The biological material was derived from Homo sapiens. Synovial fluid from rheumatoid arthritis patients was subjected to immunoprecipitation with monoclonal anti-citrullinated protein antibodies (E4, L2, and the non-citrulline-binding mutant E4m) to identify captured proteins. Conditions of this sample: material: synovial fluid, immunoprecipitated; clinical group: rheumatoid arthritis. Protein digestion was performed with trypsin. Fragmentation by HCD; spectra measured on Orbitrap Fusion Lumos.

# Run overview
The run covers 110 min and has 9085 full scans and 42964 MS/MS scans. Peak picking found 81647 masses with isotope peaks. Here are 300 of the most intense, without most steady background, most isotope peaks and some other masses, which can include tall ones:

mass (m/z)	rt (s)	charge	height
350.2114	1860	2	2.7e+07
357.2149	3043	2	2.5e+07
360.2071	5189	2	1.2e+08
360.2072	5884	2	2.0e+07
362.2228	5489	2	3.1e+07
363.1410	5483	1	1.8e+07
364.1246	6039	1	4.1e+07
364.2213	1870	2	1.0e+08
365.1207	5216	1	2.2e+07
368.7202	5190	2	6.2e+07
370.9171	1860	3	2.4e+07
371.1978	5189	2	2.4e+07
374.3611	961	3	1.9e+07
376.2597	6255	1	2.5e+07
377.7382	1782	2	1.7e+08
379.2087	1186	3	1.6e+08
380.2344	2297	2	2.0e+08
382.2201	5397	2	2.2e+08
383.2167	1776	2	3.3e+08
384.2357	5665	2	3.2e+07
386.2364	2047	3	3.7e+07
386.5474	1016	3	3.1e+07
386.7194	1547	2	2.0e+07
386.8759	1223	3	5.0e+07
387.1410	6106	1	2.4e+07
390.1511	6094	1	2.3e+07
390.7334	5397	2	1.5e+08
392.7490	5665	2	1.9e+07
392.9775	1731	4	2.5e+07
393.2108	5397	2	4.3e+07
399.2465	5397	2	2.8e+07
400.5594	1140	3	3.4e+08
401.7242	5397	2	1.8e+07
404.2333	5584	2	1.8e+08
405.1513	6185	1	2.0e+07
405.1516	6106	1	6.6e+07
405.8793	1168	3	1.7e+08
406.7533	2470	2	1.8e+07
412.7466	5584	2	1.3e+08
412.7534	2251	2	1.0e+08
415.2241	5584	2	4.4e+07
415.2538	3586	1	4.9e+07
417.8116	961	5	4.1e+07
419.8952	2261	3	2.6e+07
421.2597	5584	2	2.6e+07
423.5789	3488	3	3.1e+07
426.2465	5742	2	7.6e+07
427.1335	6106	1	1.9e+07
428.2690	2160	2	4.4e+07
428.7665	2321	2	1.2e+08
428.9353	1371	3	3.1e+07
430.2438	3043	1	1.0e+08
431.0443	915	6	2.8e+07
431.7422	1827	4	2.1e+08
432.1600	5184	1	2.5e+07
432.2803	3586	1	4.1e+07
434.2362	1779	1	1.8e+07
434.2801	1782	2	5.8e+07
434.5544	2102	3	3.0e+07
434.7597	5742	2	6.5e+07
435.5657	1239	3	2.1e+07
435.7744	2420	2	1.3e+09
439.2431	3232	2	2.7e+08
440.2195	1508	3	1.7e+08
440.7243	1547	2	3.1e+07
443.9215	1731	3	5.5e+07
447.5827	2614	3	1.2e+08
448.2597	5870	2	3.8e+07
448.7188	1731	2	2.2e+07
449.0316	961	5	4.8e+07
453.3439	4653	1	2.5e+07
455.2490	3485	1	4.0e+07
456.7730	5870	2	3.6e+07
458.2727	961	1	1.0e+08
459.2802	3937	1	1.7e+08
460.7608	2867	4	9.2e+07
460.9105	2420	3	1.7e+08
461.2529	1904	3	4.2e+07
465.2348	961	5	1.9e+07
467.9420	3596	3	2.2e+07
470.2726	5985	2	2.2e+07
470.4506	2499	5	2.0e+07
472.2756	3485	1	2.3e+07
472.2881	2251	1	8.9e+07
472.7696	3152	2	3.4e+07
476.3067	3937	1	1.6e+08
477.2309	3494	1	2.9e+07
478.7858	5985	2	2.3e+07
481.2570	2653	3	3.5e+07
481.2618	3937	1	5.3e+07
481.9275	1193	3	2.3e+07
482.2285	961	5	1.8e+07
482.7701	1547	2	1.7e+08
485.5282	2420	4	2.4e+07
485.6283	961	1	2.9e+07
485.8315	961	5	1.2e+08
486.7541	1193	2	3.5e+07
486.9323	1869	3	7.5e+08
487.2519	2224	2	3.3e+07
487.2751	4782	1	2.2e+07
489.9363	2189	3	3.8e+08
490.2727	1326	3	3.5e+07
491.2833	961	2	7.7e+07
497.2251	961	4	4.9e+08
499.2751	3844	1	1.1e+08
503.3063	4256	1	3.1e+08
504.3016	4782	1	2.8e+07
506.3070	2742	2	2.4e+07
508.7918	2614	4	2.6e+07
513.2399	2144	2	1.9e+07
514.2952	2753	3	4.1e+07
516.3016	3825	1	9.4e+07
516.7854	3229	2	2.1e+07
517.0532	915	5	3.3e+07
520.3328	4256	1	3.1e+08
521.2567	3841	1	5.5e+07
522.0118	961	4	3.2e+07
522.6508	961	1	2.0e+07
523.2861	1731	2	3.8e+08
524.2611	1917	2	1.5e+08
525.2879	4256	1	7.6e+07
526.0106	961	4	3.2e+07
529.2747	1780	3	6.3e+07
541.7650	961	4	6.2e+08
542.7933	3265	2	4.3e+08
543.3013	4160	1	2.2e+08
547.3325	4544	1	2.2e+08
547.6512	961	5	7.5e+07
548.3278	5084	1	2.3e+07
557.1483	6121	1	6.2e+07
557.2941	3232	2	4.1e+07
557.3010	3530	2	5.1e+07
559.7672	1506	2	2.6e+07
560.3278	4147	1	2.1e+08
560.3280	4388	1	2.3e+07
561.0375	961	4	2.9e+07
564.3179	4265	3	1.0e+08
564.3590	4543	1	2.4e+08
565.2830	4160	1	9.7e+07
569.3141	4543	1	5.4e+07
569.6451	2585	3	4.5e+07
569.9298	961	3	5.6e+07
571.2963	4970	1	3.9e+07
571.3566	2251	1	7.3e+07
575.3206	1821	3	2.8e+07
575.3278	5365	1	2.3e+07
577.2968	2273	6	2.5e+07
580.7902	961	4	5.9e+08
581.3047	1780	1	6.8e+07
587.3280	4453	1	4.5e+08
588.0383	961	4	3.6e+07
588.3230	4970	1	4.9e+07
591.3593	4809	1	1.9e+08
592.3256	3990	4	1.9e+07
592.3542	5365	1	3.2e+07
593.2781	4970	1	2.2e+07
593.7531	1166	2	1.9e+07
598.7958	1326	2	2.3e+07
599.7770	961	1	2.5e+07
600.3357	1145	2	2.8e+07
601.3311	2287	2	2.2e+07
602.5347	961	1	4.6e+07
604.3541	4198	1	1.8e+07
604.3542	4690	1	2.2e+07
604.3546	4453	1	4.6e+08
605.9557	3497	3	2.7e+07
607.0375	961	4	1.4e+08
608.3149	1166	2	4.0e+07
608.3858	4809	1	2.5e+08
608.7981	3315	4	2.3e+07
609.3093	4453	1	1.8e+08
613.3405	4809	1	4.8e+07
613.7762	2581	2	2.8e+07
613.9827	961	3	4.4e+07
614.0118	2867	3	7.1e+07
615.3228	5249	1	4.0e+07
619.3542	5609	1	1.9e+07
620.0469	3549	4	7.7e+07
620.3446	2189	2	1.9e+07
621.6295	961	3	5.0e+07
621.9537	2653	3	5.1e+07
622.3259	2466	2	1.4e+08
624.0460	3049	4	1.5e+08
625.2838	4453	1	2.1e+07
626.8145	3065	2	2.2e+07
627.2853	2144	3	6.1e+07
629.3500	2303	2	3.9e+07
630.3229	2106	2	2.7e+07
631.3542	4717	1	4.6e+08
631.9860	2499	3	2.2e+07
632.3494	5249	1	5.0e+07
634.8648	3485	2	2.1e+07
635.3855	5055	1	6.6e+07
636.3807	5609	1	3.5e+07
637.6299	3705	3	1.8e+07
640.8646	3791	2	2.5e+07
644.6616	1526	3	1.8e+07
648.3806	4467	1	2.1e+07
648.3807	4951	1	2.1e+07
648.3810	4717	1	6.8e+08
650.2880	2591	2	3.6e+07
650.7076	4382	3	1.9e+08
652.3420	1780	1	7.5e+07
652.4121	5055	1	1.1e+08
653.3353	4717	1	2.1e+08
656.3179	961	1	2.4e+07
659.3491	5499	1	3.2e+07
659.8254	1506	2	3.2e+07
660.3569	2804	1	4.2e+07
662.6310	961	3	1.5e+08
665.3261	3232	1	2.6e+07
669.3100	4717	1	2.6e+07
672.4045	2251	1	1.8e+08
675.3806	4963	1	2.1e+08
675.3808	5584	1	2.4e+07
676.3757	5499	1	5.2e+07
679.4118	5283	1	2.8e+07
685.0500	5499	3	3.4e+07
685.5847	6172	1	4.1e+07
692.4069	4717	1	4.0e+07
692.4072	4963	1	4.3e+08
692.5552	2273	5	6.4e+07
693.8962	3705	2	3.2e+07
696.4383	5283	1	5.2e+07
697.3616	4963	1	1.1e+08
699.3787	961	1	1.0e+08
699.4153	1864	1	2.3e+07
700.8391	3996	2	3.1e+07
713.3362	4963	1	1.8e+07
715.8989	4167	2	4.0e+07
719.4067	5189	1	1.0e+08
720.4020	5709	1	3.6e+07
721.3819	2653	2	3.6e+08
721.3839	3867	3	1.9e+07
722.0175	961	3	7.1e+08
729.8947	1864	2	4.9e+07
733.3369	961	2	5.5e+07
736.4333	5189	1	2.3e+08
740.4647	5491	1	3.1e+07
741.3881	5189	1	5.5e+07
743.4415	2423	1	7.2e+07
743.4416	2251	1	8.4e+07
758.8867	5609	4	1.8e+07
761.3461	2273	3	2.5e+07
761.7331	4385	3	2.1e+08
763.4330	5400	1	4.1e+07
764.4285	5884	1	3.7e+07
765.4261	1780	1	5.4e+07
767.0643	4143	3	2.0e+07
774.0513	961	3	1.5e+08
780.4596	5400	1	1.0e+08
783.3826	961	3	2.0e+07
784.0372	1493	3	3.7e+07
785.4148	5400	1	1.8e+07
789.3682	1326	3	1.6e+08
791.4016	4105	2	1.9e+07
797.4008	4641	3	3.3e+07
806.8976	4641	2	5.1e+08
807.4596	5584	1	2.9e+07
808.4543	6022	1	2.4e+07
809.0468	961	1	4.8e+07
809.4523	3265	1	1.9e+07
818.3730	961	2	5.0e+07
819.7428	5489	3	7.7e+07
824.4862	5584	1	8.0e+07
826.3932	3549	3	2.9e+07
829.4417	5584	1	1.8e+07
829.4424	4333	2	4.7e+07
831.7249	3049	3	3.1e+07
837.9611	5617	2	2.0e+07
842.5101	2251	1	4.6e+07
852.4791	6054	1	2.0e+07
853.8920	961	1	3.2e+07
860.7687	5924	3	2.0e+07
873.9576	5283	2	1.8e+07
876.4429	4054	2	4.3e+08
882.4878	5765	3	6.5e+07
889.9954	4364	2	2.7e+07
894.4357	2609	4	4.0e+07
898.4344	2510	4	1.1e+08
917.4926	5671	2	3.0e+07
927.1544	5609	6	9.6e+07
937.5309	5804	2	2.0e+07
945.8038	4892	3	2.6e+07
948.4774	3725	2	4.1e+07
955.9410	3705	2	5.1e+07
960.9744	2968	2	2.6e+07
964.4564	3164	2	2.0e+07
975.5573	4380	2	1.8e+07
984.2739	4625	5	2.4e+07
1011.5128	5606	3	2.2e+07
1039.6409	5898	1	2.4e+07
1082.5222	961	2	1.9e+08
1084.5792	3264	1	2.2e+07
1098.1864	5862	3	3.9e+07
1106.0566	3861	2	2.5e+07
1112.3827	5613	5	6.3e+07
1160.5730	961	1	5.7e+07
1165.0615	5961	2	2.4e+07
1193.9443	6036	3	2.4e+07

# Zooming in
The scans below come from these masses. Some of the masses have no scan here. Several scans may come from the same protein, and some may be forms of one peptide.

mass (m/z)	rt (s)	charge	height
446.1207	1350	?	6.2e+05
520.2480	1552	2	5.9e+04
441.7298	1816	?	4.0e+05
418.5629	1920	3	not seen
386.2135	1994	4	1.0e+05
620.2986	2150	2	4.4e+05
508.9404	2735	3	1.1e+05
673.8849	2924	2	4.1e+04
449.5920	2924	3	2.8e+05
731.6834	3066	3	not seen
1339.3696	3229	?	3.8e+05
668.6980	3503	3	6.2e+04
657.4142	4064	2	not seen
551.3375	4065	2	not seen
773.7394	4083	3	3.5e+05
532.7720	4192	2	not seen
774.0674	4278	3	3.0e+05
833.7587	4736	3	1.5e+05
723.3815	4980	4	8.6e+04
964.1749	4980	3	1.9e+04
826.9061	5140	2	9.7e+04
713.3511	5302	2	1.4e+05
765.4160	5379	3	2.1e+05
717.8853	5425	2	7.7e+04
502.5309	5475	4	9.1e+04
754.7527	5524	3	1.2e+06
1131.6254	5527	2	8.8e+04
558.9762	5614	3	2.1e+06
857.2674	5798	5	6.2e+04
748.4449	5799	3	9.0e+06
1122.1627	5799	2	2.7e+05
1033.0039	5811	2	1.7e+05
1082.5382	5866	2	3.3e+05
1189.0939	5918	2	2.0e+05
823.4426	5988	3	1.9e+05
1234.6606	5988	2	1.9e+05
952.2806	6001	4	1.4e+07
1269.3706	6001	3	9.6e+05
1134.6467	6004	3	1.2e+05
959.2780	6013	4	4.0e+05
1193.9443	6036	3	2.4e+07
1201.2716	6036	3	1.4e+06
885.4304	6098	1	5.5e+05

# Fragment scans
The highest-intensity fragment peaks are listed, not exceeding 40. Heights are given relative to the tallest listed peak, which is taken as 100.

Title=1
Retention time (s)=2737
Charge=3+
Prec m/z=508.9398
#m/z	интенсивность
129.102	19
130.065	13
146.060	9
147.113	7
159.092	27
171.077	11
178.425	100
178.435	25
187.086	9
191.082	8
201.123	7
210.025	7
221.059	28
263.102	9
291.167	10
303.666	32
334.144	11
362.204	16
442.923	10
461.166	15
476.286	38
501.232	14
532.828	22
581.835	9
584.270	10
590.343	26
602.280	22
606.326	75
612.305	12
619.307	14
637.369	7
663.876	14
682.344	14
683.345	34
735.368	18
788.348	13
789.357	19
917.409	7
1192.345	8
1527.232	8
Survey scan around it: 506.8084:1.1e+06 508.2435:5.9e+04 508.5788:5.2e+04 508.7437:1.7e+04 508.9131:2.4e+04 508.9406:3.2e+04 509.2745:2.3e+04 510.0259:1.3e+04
Likeliest peptide: (pyro)-QSFDLSVKAQYKK [99%]
Identified fragments:
mz,ion
476.29,y8^2
590.34,y10^2
532.83,y9^2
129.10,y1-H2O
461.17,b4
663.88,y11^2
171.08,a2
442.92,y11^3
581.84,y10-NH3^2
637.37,y5
147.11,y1
Probable co-eluting peptide: KAADDTWEPFASGK, charge 3, m/z 508.24; its peaks: y3 291.17, y4 362.20, b5 501.23, b6 602.28, y6 606.33, y7 735.37

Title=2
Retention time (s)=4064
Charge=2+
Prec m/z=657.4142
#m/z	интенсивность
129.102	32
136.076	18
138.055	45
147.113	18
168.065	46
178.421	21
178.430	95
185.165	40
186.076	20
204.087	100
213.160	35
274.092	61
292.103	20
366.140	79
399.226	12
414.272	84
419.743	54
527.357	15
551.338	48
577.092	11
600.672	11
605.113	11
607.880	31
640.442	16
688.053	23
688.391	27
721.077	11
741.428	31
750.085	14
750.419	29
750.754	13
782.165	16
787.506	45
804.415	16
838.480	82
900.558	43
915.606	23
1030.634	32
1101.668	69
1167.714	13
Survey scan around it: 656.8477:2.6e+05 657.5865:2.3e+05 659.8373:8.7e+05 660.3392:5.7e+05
Likeliest peptide: VLADKFIIPGLK [99%]
Identified fragments:
mz,ion
414.27,y4
1101.67,y10
551.34,y10^2
787.51,y7
900.56,b8
185.17,a2
213.16,b2
1030.63,y9
129.10,y1-H2O
607.88,y11^2
915.61,y8
147.11,y1
640.44,y6
527.36,y5
1167.71,b11
399.23,b4

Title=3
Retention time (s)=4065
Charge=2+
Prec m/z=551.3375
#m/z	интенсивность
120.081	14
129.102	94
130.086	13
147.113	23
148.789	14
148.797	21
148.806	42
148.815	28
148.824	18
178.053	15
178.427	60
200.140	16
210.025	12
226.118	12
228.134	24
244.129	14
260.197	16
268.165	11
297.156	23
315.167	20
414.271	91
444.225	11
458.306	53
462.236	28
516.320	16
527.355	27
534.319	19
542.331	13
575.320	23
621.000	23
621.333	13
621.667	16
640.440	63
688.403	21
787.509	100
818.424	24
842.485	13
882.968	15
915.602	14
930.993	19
Against scan 2, the neutral mass is about 212.15 Da lighter. Recurring here: that scan's y1, y4, y5, y6, y7 and y8. Moved by the same mass: scan 2's b8 to 688.40 (b6 here).
Likeliest peptide: ADKFIIPGLK [99%]
Identified fragments:
mz,ion
787.51,y7
129.10,y1-H2O
414.27,y4
640.44,y6
458.31,y8^2
462.24,b4
527.36,y5
147.11,y1
575.32,b5
297.16,b3-H2O
688.40,b6
315.17,b3
260.20,y2
120.08,imm(F)
244.13,internal DK
915.60,y8
842.49,b8
542.33,precursor-H2O^2
130.09,y1-NH3
444.23,b4-H2O
268.17,internal IPG

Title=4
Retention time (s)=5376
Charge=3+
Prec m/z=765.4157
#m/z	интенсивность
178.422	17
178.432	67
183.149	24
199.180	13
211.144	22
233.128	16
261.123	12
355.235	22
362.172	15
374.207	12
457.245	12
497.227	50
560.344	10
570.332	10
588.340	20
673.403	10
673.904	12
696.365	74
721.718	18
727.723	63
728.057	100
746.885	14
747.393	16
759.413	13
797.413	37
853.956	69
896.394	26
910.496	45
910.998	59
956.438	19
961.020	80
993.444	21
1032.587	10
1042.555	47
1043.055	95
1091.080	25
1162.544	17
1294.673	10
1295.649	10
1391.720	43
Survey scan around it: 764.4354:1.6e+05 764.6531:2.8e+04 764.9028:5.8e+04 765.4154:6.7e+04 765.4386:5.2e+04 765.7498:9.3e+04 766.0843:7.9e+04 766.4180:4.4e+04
Likeliest peptide: LPYTIITTPPLKDFSLW(diox)EK [80%]
Identified fragments:
mz,ion
728.06,y18^3 isotope
1043.06,y17^2 isotope
961.02,y16^2
696.37,y11^2
853.96,y14^2
727.72,y18^3
911.00,y15^2 isotope
1042.56,y17^2
910.50,y15^2
1391.72,y11
797.41,y13^2
1091.08,y18^2
183.15,a2
211.14,b2
588.34,b5
956.44,y7
233.13,internal PY-CO
747.39,y12^2 isotope
362.17,internal PYT
746.89,y12^2
759.41,precursor-H2O^3
374.21,b3
261.12,internal PY
457.25,b4-H2O
570.33,b5-H2O
560.34,a5
1294.67,y10

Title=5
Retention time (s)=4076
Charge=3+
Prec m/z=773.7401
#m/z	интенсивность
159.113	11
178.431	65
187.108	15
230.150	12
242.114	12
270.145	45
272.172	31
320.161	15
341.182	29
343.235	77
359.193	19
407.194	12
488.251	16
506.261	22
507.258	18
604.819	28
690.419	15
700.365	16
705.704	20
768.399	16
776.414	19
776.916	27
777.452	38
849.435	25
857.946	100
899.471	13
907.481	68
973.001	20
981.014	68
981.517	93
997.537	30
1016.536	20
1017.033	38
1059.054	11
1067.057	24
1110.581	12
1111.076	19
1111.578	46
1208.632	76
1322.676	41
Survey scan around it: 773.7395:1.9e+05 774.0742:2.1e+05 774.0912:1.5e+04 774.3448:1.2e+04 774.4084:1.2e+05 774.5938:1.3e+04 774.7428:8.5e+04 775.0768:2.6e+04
Likeliest peptide: VSTAFVYTKNPNGYSFSIPVK [99%]
Identified fragments:
mz,ion
857.95,y15^2
981.52,y17^2 isotope
343.24,y3
1208.63,b11
907.48,y16^2
981.01,y17^2
1111.58,b10
270.15,b3-H2O
1322.68,b12
777.45,y7
1017.03,y18^2 isotope
997.54,b9
341.18,b4-H2O
604.82,b11^2
776.92,y14^2 isotope
849.44,y15-NH3^2
1067.06,y19^2
506.26,b5
1016.54,y18^2
776.41,y14^2
359.19,b4
1111.08,y20^2 isotope
507.26,internal YTKN
768.40,b7
488.25,b5-H2O
320.16,internal TAF
690.42,y6
187.11,b2
230.15,internal TK
1110.58,y20^2
407.19,internal STAF
159.11,a2

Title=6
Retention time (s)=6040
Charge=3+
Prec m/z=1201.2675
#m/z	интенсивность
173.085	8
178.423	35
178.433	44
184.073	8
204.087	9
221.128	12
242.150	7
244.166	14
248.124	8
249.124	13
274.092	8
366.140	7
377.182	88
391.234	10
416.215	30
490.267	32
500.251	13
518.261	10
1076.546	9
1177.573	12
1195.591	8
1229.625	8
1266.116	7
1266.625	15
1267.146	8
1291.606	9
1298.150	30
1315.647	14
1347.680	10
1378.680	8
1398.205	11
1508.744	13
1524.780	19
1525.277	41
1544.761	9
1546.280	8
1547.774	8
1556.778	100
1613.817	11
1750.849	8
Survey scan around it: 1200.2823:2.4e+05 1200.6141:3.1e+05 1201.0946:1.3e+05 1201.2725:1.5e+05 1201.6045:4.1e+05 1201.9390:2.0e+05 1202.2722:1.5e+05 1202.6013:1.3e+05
Likeliest peptide: TFQIPGYTVPVVNVEVSPFTIEM(ox)SAFGYVFPK plus a sodium ion in place of a proton (+21.982 Da), site not determined [40%]
Identified fragments:
mz,ion
1556.78,y28^2
377.18,b3
1525.28,y28-CH4SO^2 isotope
490.27,b4
1298.15,y23^2
1524.78,y28-CH4SO^2
244.17,y2
249.12,b2
221.13,a2
1398.21,y25^2
391.23,y3
518.26,internal PGYTV
1347.68,y24^2
1291.61,y11
1195.59,precursor-NH3^3
1547.77,y28-H2O^2
242.15,internal QI

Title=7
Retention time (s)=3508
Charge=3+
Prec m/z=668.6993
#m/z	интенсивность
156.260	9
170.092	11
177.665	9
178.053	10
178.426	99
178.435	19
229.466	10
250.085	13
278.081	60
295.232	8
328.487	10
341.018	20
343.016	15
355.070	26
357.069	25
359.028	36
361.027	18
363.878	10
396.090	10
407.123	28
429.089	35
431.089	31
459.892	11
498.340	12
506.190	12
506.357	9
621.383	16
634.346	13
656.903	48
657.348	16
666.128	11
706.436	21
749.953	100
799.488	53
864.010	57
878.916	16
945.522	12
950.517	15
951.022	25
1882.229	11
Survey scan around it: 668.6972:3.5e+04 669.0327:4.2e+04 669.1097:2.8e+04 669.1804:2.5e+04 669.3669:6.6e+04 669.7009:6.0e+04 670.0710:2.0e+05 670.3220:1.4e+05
Likeliest peptide: NM(diox)EVSVATTTKAQIPILR [40%]
Identified fragments:
mz,ion
749.95,y14^2
278.08,b2
864.01,y16^2
799.49,y15^2
656.90,y12^2
407.12,b3
706.44,y13^2
621.38,y11^2
250.09,a2
945.52,y17^2
498.34,y4
506.19,b4

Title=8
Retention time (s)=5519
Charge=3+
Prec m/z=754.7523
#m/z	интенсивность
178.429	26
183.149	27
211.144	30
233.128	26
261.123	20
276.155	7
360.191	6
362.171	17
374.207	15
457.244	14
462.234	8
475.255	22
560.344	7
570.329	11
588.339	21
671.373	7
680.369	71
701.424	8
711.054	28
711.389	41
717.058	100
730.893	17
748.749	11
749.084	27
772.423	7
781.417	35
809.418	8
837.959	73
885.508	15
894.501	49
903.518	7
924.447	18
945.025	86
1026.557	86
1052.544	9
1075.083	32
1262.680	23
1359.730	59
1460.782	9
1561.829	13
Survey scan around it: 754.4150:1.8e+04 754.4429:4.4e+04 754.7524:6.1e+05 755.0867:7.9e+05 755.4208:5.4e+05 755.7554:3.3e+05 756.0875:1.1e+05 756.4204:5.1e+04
Likeliest peptide: LPYTIITTPPLKDFSLWEK [99%]
Identified fragments:
mz,ion
717.06,y18^3
1026.56,y17^2
945.03,y16^2
837.96,y14^2
680.37,y11^2
1359.73,y11
894.50,y15^2
781.42,y13^2
1075.08,y18^2
211.14,b2
749.08,precursor-NH3^3
183.15,a2
233.13,internal PY-CO
1262.68,y10
475.26,b4
588.34,b5
261.12,internal PY
924.45,y7
730.89,y12^2
362.17,internal PYT
885.51,b8-H2O
374.21,b3
457.24,b4-H2O
1561.83,y13
570.33,b5-H2O
748.75,precursor-H2O^3
1460.78,y12
1052.54,y8
701.42,b6
809.42,y6
462.23,y3
903.52,b8
276.16,y2
560.34,a5

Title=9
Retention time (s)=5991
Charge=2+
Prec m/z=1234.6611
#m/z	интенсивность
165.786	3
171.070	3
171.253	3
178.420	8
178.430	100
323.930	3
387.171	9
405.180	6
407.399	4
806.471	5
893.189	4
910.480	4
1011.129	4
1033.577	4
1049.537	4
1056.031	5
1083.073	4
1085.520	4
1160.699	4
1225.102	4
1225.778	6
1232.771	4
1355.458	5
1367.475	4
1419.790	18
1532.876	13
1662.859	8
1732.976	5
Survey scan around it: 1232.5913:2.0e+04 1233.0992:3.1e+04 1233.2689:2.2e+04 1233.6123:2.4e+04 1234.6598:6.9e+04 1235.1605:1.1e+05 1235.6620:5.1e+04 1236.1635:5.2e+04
Likeliest peptide: AVSM(ox)PSFSILGSDVRVPSYTLIL [90%]
Identified fragments:
mz,ion
1419.79,y13
1532.88,y14
387.17,b4-H2O
1662.86,b16
405.18,b4
1732.98,y16
806.47,y7
1056.03,b20^2
1160.70,y10
1049.54,b10

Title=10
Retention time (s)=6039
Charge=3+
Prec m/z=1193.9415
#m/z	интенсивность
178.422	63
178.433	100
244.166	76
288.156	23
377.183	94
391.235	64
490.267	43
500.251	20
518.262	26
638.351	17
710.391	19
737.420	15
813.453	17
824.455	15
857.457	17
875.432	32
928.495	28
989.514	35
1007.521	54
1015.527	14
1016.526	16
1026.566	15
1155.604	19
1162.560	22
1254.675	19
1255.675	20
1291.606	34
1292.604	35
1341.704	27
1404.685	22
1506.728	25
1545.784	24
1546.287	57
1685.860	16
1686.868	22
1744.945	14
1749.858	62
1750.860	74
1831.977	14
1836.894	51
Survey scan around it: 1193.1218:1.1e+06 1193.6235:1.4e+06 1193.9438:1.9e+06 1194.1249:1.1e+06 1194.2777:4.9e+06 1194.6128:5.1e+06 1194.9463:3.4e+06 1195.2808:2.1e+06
Likeliest peptide: TFQIPGYTVPVVNVEVSPFTIEM(ox)SAFGYVFPK [90%]
Identified fragments:
mz,ion
377.18,b3
244.17,y2
1750.86,y15 isotope
391.24,y3
1749.86,y15
1546.29,y28^2 isotope
1007.52,b9
1836.89,y16
490.27,b4
1292.60,y11 isotope
989.51,b9-H2O
1291.61,y11
875.43,y15^2
928.50,y8
518.26,internal PGYTV
1545.78,y28^2
1404.69,y12
1162.56,y10
1686.87,y15-CH4SO isotope
710.39,y6
857.46,y7
638.35,internal PVVNVE
1685.86,y15-CH4SO
1016.53,y9 isotope
1015.53,y9

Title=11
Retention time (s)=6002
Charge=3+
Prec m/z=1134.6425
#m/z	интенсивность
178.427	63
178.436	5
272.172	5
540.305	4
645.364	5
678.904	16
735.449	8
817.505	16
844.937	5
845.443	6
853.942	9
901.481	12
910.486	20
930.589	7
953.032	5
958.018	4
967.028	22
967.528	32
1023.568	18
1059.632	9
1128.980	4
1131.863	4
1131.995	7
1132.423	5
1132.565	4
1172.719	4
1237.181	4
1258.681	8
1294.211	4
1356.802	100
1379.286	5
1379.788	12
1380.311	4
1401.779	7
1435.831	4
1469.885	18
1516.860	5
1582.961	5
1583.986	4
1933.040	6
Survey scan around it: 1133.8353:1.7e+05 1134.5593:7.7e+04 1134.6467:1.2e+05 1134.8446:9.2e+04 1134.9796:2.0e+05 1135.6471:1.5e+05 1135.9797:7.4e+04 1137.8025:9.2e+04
Likeliest peptide: PSFSILGSDVRVPSYTLILPSLELPVLHVPR [90%]
Identified fragments:
mz,ion
1356.80,y12
967.53,b18^2 isotope
967.03,b18^2
910.49,b17^2
1469.89,y13
1023.57,b19^2
678.90,y12^2
817.51,y7
1379.79,y25^2 isotope
901.48,b17-H2O^2
1059.63,y9
853.94,b16^2
735.45,y13^2
1258.68,b12
930.59,y8
1933.04,b18
845.44,b16-H2O^2 isotope
272.17,y2
844.94,b16-H2O^2
1379.29,y25^2
1582.96,y14
645.36,b6
540.31,internal PSLEL
1128.98,precursor-NH3^3
1435.83,y26^2
1172.72,y10
958.02,b18-H2O^2

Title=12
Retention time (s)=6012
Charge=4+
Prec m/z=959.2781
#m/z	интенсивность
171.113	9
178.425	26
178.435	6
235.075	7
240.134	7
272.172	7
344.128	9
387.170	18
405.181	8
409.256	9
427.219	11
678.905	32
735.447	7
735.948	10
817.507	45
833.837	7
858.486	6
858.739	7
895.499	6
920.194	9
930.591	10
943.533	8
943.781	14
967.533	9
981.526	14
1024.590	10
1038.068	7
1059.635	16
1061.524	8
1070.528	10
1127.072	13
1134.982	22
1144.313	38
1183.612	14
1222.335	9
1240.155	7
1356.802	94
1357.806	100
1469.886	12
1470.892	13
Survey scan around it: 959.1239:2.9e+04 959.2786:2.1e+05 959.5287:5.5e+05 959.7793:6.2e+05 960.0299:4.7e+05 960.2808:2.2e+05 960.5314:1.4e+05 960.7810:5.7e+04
Likeliest peptide: AVSM(ox)PS(fo)FSILGSDVRVPSYTLILPSLELPVLHVPR [10%] / AVSM(ox)PSFSILGSDVRVPS(fo)YTLILPSLELPVLHVPR [10%] / AVSM(ox)PSFSILGS(fo)DVRVPSYTLILPSLELPVLHVPR [10%] / AVSM(ox)PSFS(fo)ILGSDVRVPSYTLILPSLELPVLHVPR [10%]
The site of the modification is ambiguous.
Identified fragments, assuming the first:
mz,ion
1357.81,y12 isotope
1356.80,y12
817.51,y7
678.91,y12^2
387.17,b4-H2O
1059.64,y9
1470.89,y13 isotope
1469.89,y13
427.22,internal PSLE
930.59,y8
735.95,y13^2 isotope
409.26,y7^2
171.11,b2
405.18,b4
235.08,internal SM(ox)
240.13,b3-H2O
735.45,y13^2
272.17,y2

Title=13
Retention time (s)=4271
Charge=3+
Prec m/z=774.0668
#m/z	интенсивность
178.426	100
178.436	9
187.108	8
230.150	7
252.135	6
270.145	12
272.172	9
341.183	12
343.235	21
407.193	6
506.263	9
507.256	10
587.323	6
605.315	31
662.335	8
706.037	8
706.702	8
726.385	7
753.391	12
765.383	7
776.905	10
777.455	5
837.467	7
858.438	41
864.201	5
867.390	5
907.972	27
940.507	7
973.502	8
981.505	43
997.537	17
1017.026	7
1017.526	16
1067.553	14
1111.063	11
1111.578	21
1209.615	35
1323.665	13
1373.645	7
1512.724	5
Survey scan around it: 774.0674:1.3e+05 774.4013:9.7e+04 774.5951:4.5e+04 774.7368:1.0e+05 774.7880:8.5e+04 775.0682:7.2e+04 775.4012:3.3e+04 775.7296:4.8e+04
Relative to scan 5, the neutral mass is about 0.98 Da heavier. The peaks in common include scan 5's b2, b5, b9, b10, y3 and y7. Shifted by that mass, divided by the ion's charge: scan 5's b12 to 1323.67, y14^2 to 776.91, y15^2 to 858.44, y16^2 to 907.97, y17^2 to 981.51.
Likeliest peptide: VSTAFVYTKNPN(deam)GYSFSIPVK [95%]
Identified fragments:
mz,ion
981.51,y17^2
858.44,y15^2
1209.62,y11
605.32,y11^2
907.97,y16^2
343.24,y3
1111.58,b10
997.54,b9
1017.53,y18^2 isotope
1067.55,y19^2
1323.67,b12
270.15,b3-H2O
341.18,b4-H2O
1111.06,y20^2
776.91,y14^2
507.26,internal YTKN
506.26,b5
662.34,b12^2
187.11,b2
1017.03,y18^2
940.51,y8
726.39,y13^2
230.15,internal TK
407.19,internal STAF
587.32,b6-H2O
777.46,y7

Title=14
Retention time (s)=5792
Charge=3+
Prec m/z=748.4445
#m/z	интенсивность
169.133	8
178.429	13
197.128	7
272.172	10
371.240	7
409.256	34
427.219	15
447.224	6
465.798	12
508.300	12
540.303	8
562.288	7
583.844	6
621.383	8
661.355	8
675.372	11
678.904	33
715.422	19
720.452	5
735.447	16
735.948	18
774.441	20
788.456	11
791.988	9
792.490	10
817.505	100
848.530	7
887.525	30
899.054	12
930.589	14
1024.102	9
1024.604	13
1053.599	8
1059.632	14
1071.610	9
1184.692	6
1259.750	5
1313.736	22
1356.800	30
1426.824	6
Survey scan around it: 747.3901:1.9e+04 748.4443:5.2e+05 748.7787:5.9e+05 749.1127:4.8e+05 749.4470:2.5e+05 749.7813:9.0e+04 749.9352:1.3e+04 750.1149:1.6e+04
Against scan 11, the neutral mass is about 1158.59 Da lighter. Shared peaks include scan 11's y2, y7, y8, y9, y12, y12^2 and y13^2. Shifted by that mass: that scan's b18 to 774.44 (b7 here).
Likeliest peptide: VPSYTLILPSLELPVLHVPR [98%]
Identified fragments:
mz,ion
817.51,y7
409.26,y7^2
678.90,y12^2
887.53,b8
1356.80,y12
1313.74,b12
774.44,b7
715.42,y19^3
735.95,y13^2 isotope
735.45,y13^2
427.22,internal PSLE
930.59,y8
1059.63,y9
1024.60,y18^2 isotope
465.80,y8^2
508.30,y4
899.05,y16^2
675.37,internal PSYTLI
272.17,y2
792.49,y14^2 isotope
791.99,y14^2
1024.10,y18^2
1071.61,b10
169.13,a2
540.30,internal PSLEL
621.38,y5
661.36,b6
1053.60,b10-H2O
371.24,y3
848.53,y15^2
562.29,internal PSYTL
197.13,b2
1426.82,b13
447.22,b4
1184.69,b11
1259.75,y11
720.45,y6

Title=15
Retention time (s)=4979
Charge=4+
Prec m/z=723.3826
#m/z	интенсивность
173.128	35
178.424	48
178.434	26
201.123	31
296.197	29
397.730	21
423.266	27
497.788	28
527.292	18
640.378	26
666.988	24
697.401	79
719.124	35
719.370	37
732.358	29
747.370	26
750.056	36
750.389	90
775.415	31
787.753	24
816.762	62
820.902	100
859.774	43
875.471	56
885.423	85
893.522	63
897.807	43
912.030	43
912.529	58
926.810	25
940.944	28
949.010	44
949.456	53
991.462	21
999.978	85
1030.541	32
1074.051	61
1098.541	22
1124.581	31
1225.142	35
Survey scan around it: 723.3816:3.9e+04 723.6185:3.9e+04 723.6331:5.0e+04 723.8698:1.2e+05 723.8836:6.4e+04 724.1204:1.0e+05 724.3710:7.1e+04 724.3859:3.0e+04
Likeliest peptide: LSLESLTSYFSIESSTKGDVKGSVLSR [90%]
Identified fragments:
mz,ion
750.39,y21^3 isotope
816.76,y23^3
1074.05,y20^2
875.47,y17^2
949.01,y18^2
859.77,y24^3
719.37,precursor-NH3^4 isotope
750.06,y21^3
719.12,precursor-NH3^4
173.13,a2
1030.54,y19^2
201.12,b2
775.42,y15^2
1124.58,y21^2
296.20,b3-H2O
423.27,y8^2
787.75,y22^3

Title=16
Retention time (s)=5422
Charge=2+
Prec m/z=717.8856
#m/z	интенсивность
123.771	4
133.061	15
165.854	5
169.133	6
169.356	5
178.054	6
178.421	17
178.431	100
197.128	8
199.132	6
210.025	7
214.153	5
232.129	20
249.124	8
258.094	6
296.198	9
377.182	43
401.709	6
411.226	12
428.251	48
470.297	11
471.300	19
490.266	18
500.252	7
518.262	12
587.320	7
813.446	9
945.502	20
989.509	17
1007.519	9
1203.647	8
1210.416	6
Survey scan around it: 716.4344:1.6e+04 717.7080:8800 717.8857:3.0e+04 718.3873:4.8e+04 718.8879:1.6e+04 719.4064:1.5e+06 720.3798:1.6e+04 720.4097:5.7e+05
Against scan 10, this peptide measures about 2145.05 Da lighter. Recurring here: that scan's b3, b4 and b9.
Likeliest peptide: TFQIPGYTVPVVN [99%]
Identified fragments:
mz,ion
428.25,y4
377.18,b3
945.50,y9
232.13,y2
490.27,b4
989.51,b9-H2O
133.06,y1
518.26,internal PGYTV
411.23,y4-NH3
296.20,internal VPV
1007.52,b9
1203.65,b11
249.12,b2
197.13,internal VP
587.32,b5
169.13,internal VP-CO

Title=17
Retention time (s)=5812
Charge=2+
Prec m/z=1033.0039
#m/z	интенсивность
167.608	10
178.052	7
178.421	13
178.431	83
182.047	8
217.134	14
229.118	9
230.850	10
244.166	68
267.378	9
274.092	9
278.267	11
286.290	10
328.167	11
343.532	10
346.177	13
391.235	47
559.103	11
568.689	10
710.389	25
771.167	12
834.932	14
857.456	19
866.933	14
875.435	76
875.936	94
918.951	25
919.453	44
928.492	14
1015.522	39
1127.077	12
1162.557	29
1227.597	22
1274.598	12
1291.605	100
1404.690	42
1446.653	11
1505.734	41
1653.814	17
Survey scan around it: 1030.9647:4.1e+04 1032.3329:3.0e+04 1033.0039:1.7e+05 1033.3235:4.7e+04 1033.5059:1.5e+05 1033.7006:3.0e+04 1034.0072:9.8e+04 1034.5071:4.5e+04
Compared with scan 10, the neutral mass is about 1514.81 Da lighter. The peaks in common include scan 10's y6, y7, y8, y9, y10, y11, y12 and y15^2.
Likeliest peptide: EVSPFTIEM(ox)SAFGYVFPK [99%]
Identified fragments:
mz,ion
1291.61,y11
875.94,y15^2 isotope
875.44,y15^2
244.17,y2
391.24,y3
919.45,y16^2 isotope
1404.69,y12
1505.73,y13
1015.52,y9
1162.56,y10
710.39,y6
918.95,y16^2
857.46,y7
928.49,y8
346.18,internal PFT
328.17,internal PFT-H2O
229.12,b2

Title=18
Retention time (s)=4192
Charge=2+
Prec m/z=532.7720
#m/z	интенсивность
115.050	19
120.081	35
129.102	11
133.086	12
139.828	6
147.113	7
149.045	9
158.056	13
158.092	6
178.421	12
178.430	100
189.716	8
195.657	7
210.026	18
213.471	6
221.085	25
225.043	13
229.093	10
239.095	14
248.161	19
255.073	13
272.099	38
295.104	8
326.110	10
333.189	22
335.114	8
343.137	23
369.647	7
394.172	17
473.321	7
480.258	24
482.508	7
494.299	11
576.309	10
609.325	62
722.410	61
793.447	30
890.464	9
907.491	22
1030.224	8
Likeliest peptide: (carb)-NNALDFVTK [80%]
Identified fragments:
mz,ion
609.33,y5
722.41,y6
272.10,b2
120.08,imm(F)
793.45,y7
343.14,b3
907.49,y8
248.16,y2
255.07,b2-NH3
158.06,b1
494.30,y4
129.10,y1-H2O
326.11,b3-NH3
890.46,y8-NH3
147.11,y1

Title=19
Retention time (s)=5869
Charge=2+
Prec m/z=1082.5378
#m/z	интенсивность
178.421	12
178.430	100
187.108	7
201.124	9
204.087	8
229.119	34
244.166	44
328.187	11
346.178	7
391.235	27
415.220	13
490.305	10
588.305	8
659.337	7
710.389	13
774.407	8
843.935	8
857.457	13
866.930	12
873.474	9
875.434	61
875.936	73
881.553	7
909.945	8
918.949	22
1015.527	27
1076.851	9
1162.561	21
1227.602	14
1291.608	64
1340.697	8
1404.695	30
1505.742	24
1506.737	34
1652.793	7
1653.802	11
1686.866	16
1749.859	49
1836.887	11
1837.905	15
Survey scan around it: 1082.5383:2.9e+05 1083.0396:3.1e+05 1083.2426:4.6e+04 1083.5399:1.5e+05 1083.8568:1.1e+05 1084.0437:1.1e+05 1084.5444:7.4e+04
Relative to scan 17, the neutral mass is about 99.07 Da heavier. Recurring here: scan 17's y7, y9, y10, y11, y12, y13, y15^2 and y16^2. Moved by the same mass: that scan's b2 to 328.19 (b3 here).
Likeliest peptide: VEVSPFTIEM(ox)SAFGYVFPK [99%]
Identified fragments:
mz,ion
875.94,y15^2 isotope
1291.61,y11
875.43,y15^2
1749.86,y15
244.17,y2
229.12,b2
1506.74,y13 isotope
1404.70,y12
391.24,y3
1015.53,y9
1505.74,y13
918.95,y16^2
1162.56,y10
1837.91,y16 isotope
1227.60,y11-CH4SO
415.22,b4
857.46,y7
710.39,y6
1836.89,y16
328.19,b3
1653.80,y14 isotope
490.31,y4
201.12,a2
873.47,b8
909.95,y16-H2O^2
1340.70,y12-CH4SO
588.31,internal PFTIE
659.34,b6
187.11,internal VS
346.18,internal PFT
1652.79,y14

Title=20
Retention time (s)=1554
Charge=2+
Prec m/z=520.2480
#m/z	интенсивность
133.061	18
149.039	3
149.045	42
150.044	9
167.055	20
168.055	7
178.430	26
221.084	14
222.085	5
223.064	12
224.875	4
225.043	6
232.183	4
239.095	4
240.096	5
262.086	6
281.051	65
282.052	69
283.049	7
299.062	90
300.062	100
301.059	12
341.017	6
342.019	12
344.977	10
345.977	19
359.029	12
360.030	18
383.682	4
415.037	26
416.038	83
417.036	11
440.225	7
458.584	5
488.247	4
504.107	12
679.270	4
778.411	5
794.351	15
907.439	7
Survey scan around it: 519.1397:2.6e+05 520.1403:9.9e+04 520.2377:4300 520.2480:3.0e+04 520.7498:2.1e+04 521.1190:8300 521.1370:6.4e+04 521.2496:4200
Likeliest peptide: M(ox)NFKQELN [30%]
Identified fragments:
mz,ion
133.06,y1
794.35,b6
907.44,b7
262.09,b2
778.41,y6
488.25,precursor-CH4SO^2

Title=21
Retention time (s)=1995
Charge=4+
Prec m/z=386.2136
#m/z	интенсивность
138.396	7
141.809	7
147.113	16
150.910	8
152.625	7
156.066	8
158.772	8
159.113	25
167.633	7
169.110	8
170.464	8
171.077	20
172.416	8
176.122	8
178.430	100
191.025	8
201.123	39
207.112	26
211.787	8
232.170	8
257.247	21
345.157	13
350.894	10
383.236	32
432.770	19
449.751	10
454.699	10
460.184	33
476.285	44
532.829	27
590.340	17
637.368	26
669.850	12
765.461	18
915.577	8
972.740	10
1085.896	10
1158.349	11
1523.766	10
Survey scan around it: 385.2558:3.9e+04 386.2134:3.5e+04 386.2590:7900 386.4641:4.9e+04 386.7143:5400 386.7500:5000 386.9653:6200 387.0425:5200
Relative to scan 1, this peptide measures about 17.03 Da heavier. Recurring here: that scan's y1, y5, y8^2, y9^2 and y10^2.
Likeliest peptide: QSFDLSVKAQYKK [99%]
Identified fragments:
mz,ion
476.29,y8^2
460.18,b4-H2O
383.24,y6^2
532.83,y9^2
637.37,y5
432.77,y7^2
765.46,y6
590.34,y10^2
147.11,y1
345.16,b3-H2O

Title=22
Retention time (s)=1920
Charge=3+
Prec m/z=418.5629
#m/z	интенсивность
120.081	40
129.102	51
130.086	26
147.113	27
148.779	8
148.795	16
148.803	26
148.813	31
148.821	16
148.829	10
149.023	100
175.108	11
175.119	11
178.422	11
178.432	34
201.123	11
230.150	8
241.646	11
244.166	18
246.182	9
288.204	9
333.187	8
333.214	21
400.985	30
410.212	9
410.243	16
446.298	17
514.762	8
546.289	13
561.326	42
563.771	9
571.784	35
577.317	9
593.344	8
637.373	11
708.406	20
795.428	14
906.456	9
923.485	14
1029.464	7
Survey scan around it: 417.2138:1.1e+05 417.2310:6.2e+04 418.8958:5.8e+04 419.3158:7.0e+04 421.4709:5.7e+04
Likeliest peptide: TTKQSFDLSVK [99%]
Identified fragments:
mz,ion
129.10,y1-H2O
561.33,y5
120.08,imm(F)
147.11,y1
130.09,y1-NH3
333.21,y3
446.30,y4
795.43,y7
923.49,y8
546.29,b5
175.11,a2
906.46,y8-NH3
246.18,y2

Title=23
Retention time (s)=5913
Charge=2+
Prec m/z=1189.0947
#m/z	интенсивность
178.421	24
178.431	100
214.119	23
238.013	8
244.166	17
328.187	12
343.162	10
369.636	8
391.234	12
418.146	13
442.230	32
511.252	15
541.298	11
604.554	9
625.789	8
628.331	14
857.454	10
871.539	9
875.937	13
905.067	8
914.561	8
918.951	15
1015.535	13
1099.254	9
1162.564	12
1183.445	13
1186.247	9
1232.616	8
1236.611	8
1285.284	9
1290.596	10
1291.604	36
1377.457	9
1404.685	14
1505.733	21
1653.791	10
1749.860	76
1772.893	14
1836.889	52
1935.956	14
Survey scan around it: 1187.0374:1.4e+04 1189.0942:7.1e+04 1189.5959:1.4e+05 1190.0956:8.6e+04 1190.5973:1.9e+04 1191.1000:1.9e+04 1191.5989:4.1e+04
Relative to scan 19, the neutral mass is about 213.11 Da heavier. Recurring here: scan 19's y7, y10, y11, y12, y13, y15, y16 and y16^2. Shifted by that mass: scan 19's b2 to 442.23 (b4 here), b3 to 541.30 (b5 here), b4 to 628.33 (b6 here).
Likeliest peptide: VNVEVSPFTIEM(ox)SAFGYVFPK [98%]
Identified fragments:
mz,ion
1749.86,y15
1836.89,y16
1291.60,y11
442.23,b4
214.12,b2
1505.73,y13
244.17,y2
918.95,y16^2
628.33,b6
1404.69,y12
1772.89,y16-CH4SO
1935.96,y17
328.19,internal VEV
391.23,y3
1162.56,y10
541.30,b5
857.45,y7
343.16,internal NVE

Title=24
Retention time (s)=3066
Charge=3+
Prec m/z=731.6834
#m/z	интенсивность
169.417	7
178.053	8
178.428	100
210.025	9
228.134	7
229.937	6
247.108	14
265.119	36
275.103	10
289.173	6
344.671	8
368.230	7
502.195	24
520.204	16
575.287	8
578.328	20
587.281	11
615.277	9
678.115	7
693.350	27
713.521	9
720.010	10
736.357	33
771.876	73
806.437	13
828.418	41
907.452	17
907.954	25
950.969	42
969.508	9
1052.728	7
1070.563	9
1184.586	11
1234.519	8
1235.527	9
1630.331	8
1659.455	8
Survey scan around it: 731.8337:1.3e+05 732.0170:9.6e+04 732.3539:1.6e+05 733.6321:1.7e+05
Likeliest peptide: EYSGTIASEANTYLN(deam)SKSTR [99%]
Identified fragments:
mz,ion
771.88,y14^2
950.97,y18^2
828.42,y15^2
265.12,a2
736.36,y13^2
693.35,y6
907.95,y17^2 isotope
578.33,y5
907.45,y17^2
520.20,b5-H2O
806.44,y7
1184.59,y10
275.10,b2-H2O
969.51,y8

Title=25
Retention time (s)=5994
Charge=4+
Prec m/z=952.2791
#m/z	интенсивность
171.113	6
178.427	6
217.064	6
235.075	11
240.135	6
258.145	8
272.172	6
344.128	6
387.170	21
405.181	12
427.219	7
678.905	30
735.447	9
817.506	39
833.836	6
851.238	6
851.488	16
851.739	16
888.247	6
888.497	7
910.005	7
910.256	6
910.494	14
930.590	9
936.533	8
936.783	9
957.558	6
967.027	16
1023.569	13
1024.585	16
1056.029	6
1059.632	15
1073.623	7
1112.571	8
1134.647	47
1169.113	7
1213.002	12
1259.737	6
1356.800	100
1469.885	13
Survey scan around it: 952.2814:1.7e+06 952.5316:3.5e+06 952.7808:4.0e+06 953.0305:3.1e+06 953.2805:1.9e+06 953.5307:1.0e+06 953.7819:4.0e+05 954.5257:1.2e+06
Relative to scan 11, the neutral mass is about 404.18 Da heavier. Recurring here: that scan's y2, y7, y8, y9, y12, y12^2, y13 and y13^2. Moved by the same mass, divided by the ion's charge: that scan's b16^2 to 1056.03 (b20^2 here), b17^2 to 1112.57 (b21^2 here), b18^2 to 1169.11 (b22^2 here).
Likeliest peptide: AVSM(ox)PSFSILGSDVRVPSYTLILPSLELPVLHVPR [90%]
Identified fragments:
mz,ion
1356.80,y12
1134.65,y31^3
817.51,y7
678.91,y12^2
387.17,b4-H2O
1059.63,y9
1469.89,y13
405.18,b4
235.08,internal SM(ox)
930.59,y8
735.45,y13^2
1112.57,b21^2
258.15,b3
427.22,internal PSLE
1169.11,b22^2
240.14,b3-H2O
1056.03,b20^2
272.17,y2
217.06,internal SM(ox)-H2O
957.56,y26^3
171.11,b2

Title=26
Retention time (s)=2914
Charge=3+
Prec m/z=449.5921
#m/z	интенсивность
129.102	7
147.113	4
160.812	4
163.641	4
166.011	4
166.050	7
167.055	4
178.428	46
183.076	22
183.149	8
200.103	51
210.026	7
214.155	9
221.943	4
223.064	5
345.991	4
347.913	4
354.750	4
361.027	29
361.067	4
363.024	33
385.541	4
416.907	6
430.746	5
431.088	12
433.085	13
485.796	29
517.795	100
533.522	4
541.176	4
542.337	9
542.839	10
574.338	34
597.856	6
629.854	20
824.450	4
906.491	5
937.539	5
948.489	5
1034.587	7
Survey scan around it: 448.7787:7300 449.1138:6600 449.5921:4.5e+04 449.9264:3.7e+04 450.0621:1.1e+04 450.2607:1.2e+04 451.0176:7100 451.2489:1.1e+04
Likeliest peptide: AQIPILRM(ox)NFK [99%]
Identified fragments:
mz,ion
517.80,y8^2
200.10,b2
574.34,y9^2
485.80,y8-CH4SO^2
183.08,b2-NH3
629.85,y10-NH3^2
542.84,y9-CH4SO^2 isotope
542.34,y9-CH4SO^2
129.10,y1-H2O
1034.59,y8
937.54,y7
824.45,y6
147.11,y1

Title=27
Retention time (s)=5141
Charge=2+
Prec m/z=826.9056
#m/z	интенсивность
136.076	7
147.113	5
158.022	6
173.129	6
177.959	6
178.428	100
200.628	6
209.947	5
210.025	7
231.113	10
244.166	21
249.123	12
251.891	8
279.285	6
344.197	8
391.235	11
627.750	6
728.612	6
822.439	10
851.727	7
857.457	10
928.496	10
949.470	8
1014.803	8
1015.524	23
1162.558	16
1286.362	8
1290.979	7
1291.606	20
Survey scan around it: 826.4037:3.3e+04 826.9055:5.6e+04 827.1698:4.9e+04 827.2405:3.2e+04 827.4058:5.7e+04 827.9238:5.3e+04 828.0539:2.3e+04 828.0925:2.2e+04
Against scan 17, this peptide measures about 412.20 Da lighter. The peaks in common include that scan's y2, y3, y7, y8, y9, y10 and y11.
Likeliest peptide: FTIEM(ox)SAFGYVFPK [99%]
Identified fragments:
mz,ion
1015.52,y9
244.17,y2
1291.61,y11
1162.56,y10
249.12,b2
391.24,y3
857.46,y7
928.50,y8
231.11,b2-H2O
344.20,b3-H2O
136.08,imm(Y)
147.11,y1

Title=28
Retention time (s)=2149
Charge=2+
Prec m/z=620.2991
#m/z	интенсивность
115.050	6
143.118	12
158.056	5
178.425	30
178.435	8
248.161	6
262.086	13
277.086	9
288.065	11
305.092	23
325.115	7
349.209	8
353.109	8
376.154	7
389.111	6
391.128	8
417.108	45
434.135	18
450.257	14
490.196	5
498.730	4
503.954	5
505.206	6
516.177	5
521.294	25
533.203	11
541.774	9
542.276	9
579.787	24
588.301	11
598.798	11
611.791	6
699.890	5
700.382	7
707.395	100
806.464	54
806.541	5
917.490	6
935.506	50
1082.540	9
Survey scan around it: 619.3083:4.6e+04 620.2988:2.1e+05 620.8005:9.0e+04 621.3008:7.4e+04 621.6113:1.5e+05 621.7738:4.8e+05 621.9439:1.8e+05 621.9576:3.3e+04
Likeliest peptide: (carb)-NM(ox)EVSVATTTK [80%]
Identified fragments:
mz,ion
707.40,y7
806.46,y8
935.51,y9
417.11,b3-NH3
521.29,y5
305.09,b2
434.14,b3
450.26,y4
288.07,b2-NH3
588.30,precursor-CH4SO^2
533.20,b4
542.28,y10^2 isotope
1082.54,y10
277.09,internal M(ox)E
541.77,y10^2
349.21,y3
376.15,internal M(ox)EV
917.49,y9-H2O
611.79,precursor-NH3^2
248.16,y2
505.21,a4
158.06,b1
516.18,b4-NH3

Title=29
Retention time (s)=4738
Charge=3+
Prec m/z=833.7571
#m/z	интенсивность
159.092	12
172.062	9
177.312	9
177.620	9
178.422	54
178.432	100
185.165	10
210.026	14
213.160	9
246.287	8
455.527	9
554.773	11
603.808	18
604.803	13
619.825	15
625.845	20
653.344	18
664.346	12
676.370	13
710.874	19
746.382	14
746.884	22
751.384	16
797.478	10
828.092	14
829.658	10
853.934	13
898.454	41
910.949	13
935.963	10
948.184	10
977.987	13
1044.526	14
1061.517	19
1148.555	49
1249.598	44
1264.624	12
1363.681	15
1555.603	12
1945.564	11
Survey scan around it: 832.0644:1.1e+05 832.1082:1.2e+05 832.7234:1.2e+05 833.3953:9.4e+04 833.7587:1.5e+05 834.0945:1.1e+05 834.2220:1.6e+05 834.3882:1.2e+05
Likeliest peptide: GAVDHKLSLESLTSYFSIESSTK [90%]
Identified fragments:
mz,ion
1148.56,y10
1249.60,y11
898.45,y8
625.85,b12^2
1061.52,y9
710.87,b14-H2O^2
751.38,y7
828.09,precursor-NH3^3
676.37,b13^2
664.35,y6
159.09,y3-H2O^2

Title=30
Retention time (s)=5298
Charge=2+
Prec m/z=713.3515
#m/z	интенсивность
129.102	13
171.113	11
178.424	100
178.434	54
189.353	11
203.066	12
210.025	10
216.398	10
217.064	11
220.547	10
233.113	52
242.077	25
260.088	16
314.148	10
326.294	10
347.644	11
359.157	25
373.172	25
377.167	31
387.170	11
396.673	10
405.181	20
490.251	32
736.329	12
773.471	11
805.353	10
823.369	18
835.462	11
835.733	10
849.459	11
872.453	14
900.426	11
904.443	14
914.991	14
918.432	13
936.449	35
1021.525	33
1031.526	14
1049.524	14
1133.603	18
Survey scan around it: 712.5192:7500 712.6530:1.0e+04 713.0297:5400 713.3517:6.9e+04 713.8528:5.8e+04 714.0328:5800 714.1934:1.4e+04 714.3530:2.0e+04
Compared with scan 9, the neutral mass is about 1042.62 Da lighter. Recurring here: scan 9's b4. Moved by the same mass: that scan's y13 to 377.17 (y4 here), y14 to 490.25 (y5 here).
Likeliest peptide: AVSM(ox)PSFSILGSDV [99%]
Identified fragments:
mz,ion
233.11,y2
936.45,b9
1021.53,y10
490.25,y5
377.17,y4
373.17,internal LGSD
242.08,internal GSD-H2O
359.16,y4-H2O
405.18,b4
823.37,b8
260.09,internal GSD
1031.53,b10-H2O
872.45,b9-CH4SO
918.43,b9-H2O
736.33,b7
203.07,internal SD
387.17,b4-H2O
171.11,b2
805.35,b8-H2O

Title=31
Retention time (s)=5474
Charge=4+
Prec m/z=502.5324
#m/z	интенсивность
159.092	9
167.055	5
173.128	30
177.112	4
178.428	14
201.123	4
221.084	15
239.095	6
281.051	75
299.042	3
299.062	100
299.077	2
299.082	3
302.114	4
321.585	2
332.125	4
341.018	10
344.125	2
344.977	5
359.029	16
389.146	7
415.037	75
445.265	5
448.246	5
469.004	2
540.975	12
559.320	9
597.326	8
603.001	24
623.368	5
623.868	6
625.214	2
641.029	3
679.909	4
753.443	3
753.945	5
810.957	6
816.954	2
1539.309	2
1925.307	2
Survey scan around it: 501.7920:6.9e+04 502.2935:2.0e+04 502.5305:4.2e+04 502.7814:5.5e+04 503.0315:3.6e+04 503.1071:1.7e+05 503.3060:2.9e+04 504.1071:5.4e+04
Likeliest peptide: SLWDFLKLDVTTSIGRR [90%]
Identified fragments:
mz,ion
173.13,a2
603.00,y15^3
540.98,y14^3
159.09,imm(W)
559.32,y10^2
623.87,y11^2 isotope
810.96,y14^2
753.95,y13^2 isotope
623.37,y11^2
445.27,y8^2
679.91,y12^2
201.12,b2
753.44,y13^2

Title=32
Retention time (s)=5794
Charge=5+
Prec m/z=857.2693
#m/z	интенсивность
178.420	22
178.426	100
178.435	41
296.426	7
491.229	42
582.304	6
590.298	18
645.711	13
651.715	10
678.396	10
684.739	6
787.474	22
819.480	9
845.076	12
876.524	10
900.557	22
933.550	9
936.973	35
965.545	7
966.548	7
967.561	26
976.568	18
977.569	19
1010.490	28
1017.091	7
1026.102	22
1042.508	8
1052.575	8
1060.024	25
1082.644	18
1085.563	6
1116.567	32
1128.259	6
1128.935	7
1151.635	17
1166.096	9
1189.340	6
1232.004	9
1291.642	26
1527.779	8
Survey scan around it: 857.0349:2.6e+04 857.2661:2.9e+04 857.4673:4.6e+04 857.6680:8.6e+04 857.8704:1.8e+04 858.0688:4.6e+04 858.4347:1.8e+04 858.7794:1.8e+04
Likeliest peptide: VLADKFIIPGLKLNDLNSVLVM(ox)PTFHVPFTDLQVPSC(cam)K [90%]
Identified fragments:
mz,ion
491.23,y4
936.97,y16^2
1116.57,y19^2
1010.49,y17^2
1291.64,y11
967.56,b18-H2O^2
1060.02,y18^2
900.56,b8
1026.10,b19^2
787.47,b7
976.57,b18^2
1082.64,b20^2
590.30,y5
1166.10,y20^2
819.48,b15^2
1527.78,y13
1017.09,b19-H2O^2
582.30,internal PTFHV
1128.26,y30^3

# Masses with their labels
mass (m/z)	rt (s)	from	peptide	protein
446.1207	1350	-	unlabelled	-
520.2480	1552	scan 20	M(ox)NFKQELN (only a guess)	APOB, if the peptide is right
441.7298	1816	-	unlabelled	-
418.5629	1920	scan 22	TTKQSFDLSVK	APOB
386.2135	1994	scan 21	QSFDLSVKAQYKK	APOB
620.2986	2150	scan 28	(carb)-NM(ox)EVSVATTTK (uncertain)	APOB, if the peptide is right
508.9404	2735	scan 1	(pyro)-QSFDLSVKAQYKK	APOB
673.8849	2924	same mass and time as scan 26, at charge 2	AQIPILRM(ox)NFK	APOB
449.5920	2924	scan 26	AQIPILRM(ox)NFK	APOB
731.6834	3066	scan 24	EYSGTIASEANTYLN(deam)SKSTR	APOB
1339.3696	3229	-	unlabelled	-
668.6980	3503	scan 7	NM(diox)EVSVATTTKAQIPILR (only a guess)	APOB, if the peptide is right
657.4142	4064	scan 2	VLADKFIIPGLK	APOB
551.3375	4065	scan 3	ADKFIIPGLK	APOB
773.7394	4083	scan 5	VSTAFVYTKNPNGYSFSIPVK	APOB
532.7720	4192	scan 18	(carb)-NNALDFVTK (uncertain)	APOB, if the peptide is right
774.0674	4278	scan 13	VSTAFVYTKNPN(deam)GYSFSIPVK	APOB
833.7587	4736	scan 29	GAVDHKLSLESLTSYFSIESSTK	APOB
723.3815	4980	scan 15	LSLESLTSYFSIESSTKGDVKGSVLSR	APOB
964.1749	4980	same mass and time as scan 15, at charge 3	LSLESLTSYFSIESSTKGDVKGSVLSR	APOB
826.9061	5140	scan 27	FTIEM(ox)SAFGYVFPK	APOB
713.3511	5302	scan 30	AVSM(ox)PSFSILGSDV	APOB
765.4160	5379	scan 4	LPYTIITTPPLKDFSLW(diox)EK (uncertain)	APOB, if the peptide is right
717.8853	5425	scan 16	TFQIPGYTVPVVN	APOB
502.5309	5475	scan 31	SLWDFLKLDVTTSIGRR	APOB
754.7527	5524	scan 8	LPYTIITTPPLKDFSLWEK	APOB
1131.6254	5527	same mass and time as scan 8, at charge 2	LPYTIITTPPLKDFSLWEK	APOB
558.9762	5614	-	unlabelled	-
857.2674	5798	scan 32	VLADKFIIPGLKLNDLNSVLVM(ox)PTFHVPFTDLQVPSC(cam)K	APOB
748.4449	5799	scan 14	VPSYTLILPSLELPVLHVPR	APOB
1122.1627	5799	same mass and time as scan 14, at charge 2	VPSYTLILPSLELPVLHVPR	APOB
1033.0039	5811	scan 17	EVSPFTIEM(ox)SAFGYVFPK	APOB
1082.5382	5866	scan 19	VEVSPFTIEM(ox)SAFGYVFPK	APOB
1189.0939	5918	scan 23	VNVEVSPFTIEM(ox)SAFGYVFPK	APOB
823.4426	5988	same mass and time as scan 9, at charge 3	AVSM(ox)PSFSILGSDVRVPSYTLIL	APOB
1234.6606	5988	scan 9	AVSM(ox)PSFSILGSDVRVPSYTLIL	APOB
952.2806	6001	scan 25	AVSM(ox)PSFSILGSDVRVPSYTLILPSLELPVLHVPR	APOB
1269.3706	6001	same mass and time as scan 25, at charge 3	AVSM(ox)PSFSILGSDVRVPSYTLILPSLELPVLHVPR	APOB
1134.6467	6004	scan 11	PSFSILGSDVRVPSYTLILPSLELPVLHVPR	APOB
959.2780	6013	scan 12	AVSM(ox)PS(fo)FSILGSDVRVPSYTLILPSLELPVLHVPR (only a guess)	APOB, if the peptide is right
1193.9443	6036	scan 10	TFQIPGYTVPVVNVEVSPFTIEM(ox)SAFGYVFPK	APOB
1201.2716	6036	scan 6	TFQIPGYTVPVVNVEVSPFTIEM(ox)SAFGYVFPK and a sodium ion in place of a proton (+21.982 Da), position not fixed by the fragments (only a guess)	APOB, if the peptide is right
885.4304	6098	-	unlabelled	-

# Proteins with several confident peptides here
- Scans 1, 2, 3, 5, 8, 9, 10, 11, 13, 14, 15, 16, 17, 19, 21, 22, 23, 24, 25, 26, 27, 29, 30, 31 and 32: 23 peptides of Apolipoprotein B-100 (APOB, P04114). These scans cover residues 3137-3155, 3164-3179, 3245-3311, 3431-3441, 3475-3527, 3683-3699 and 3704-3762 of its 4563 residues. Scans 4, 6, 7, 12, 18, 20 and 28 may belong here too.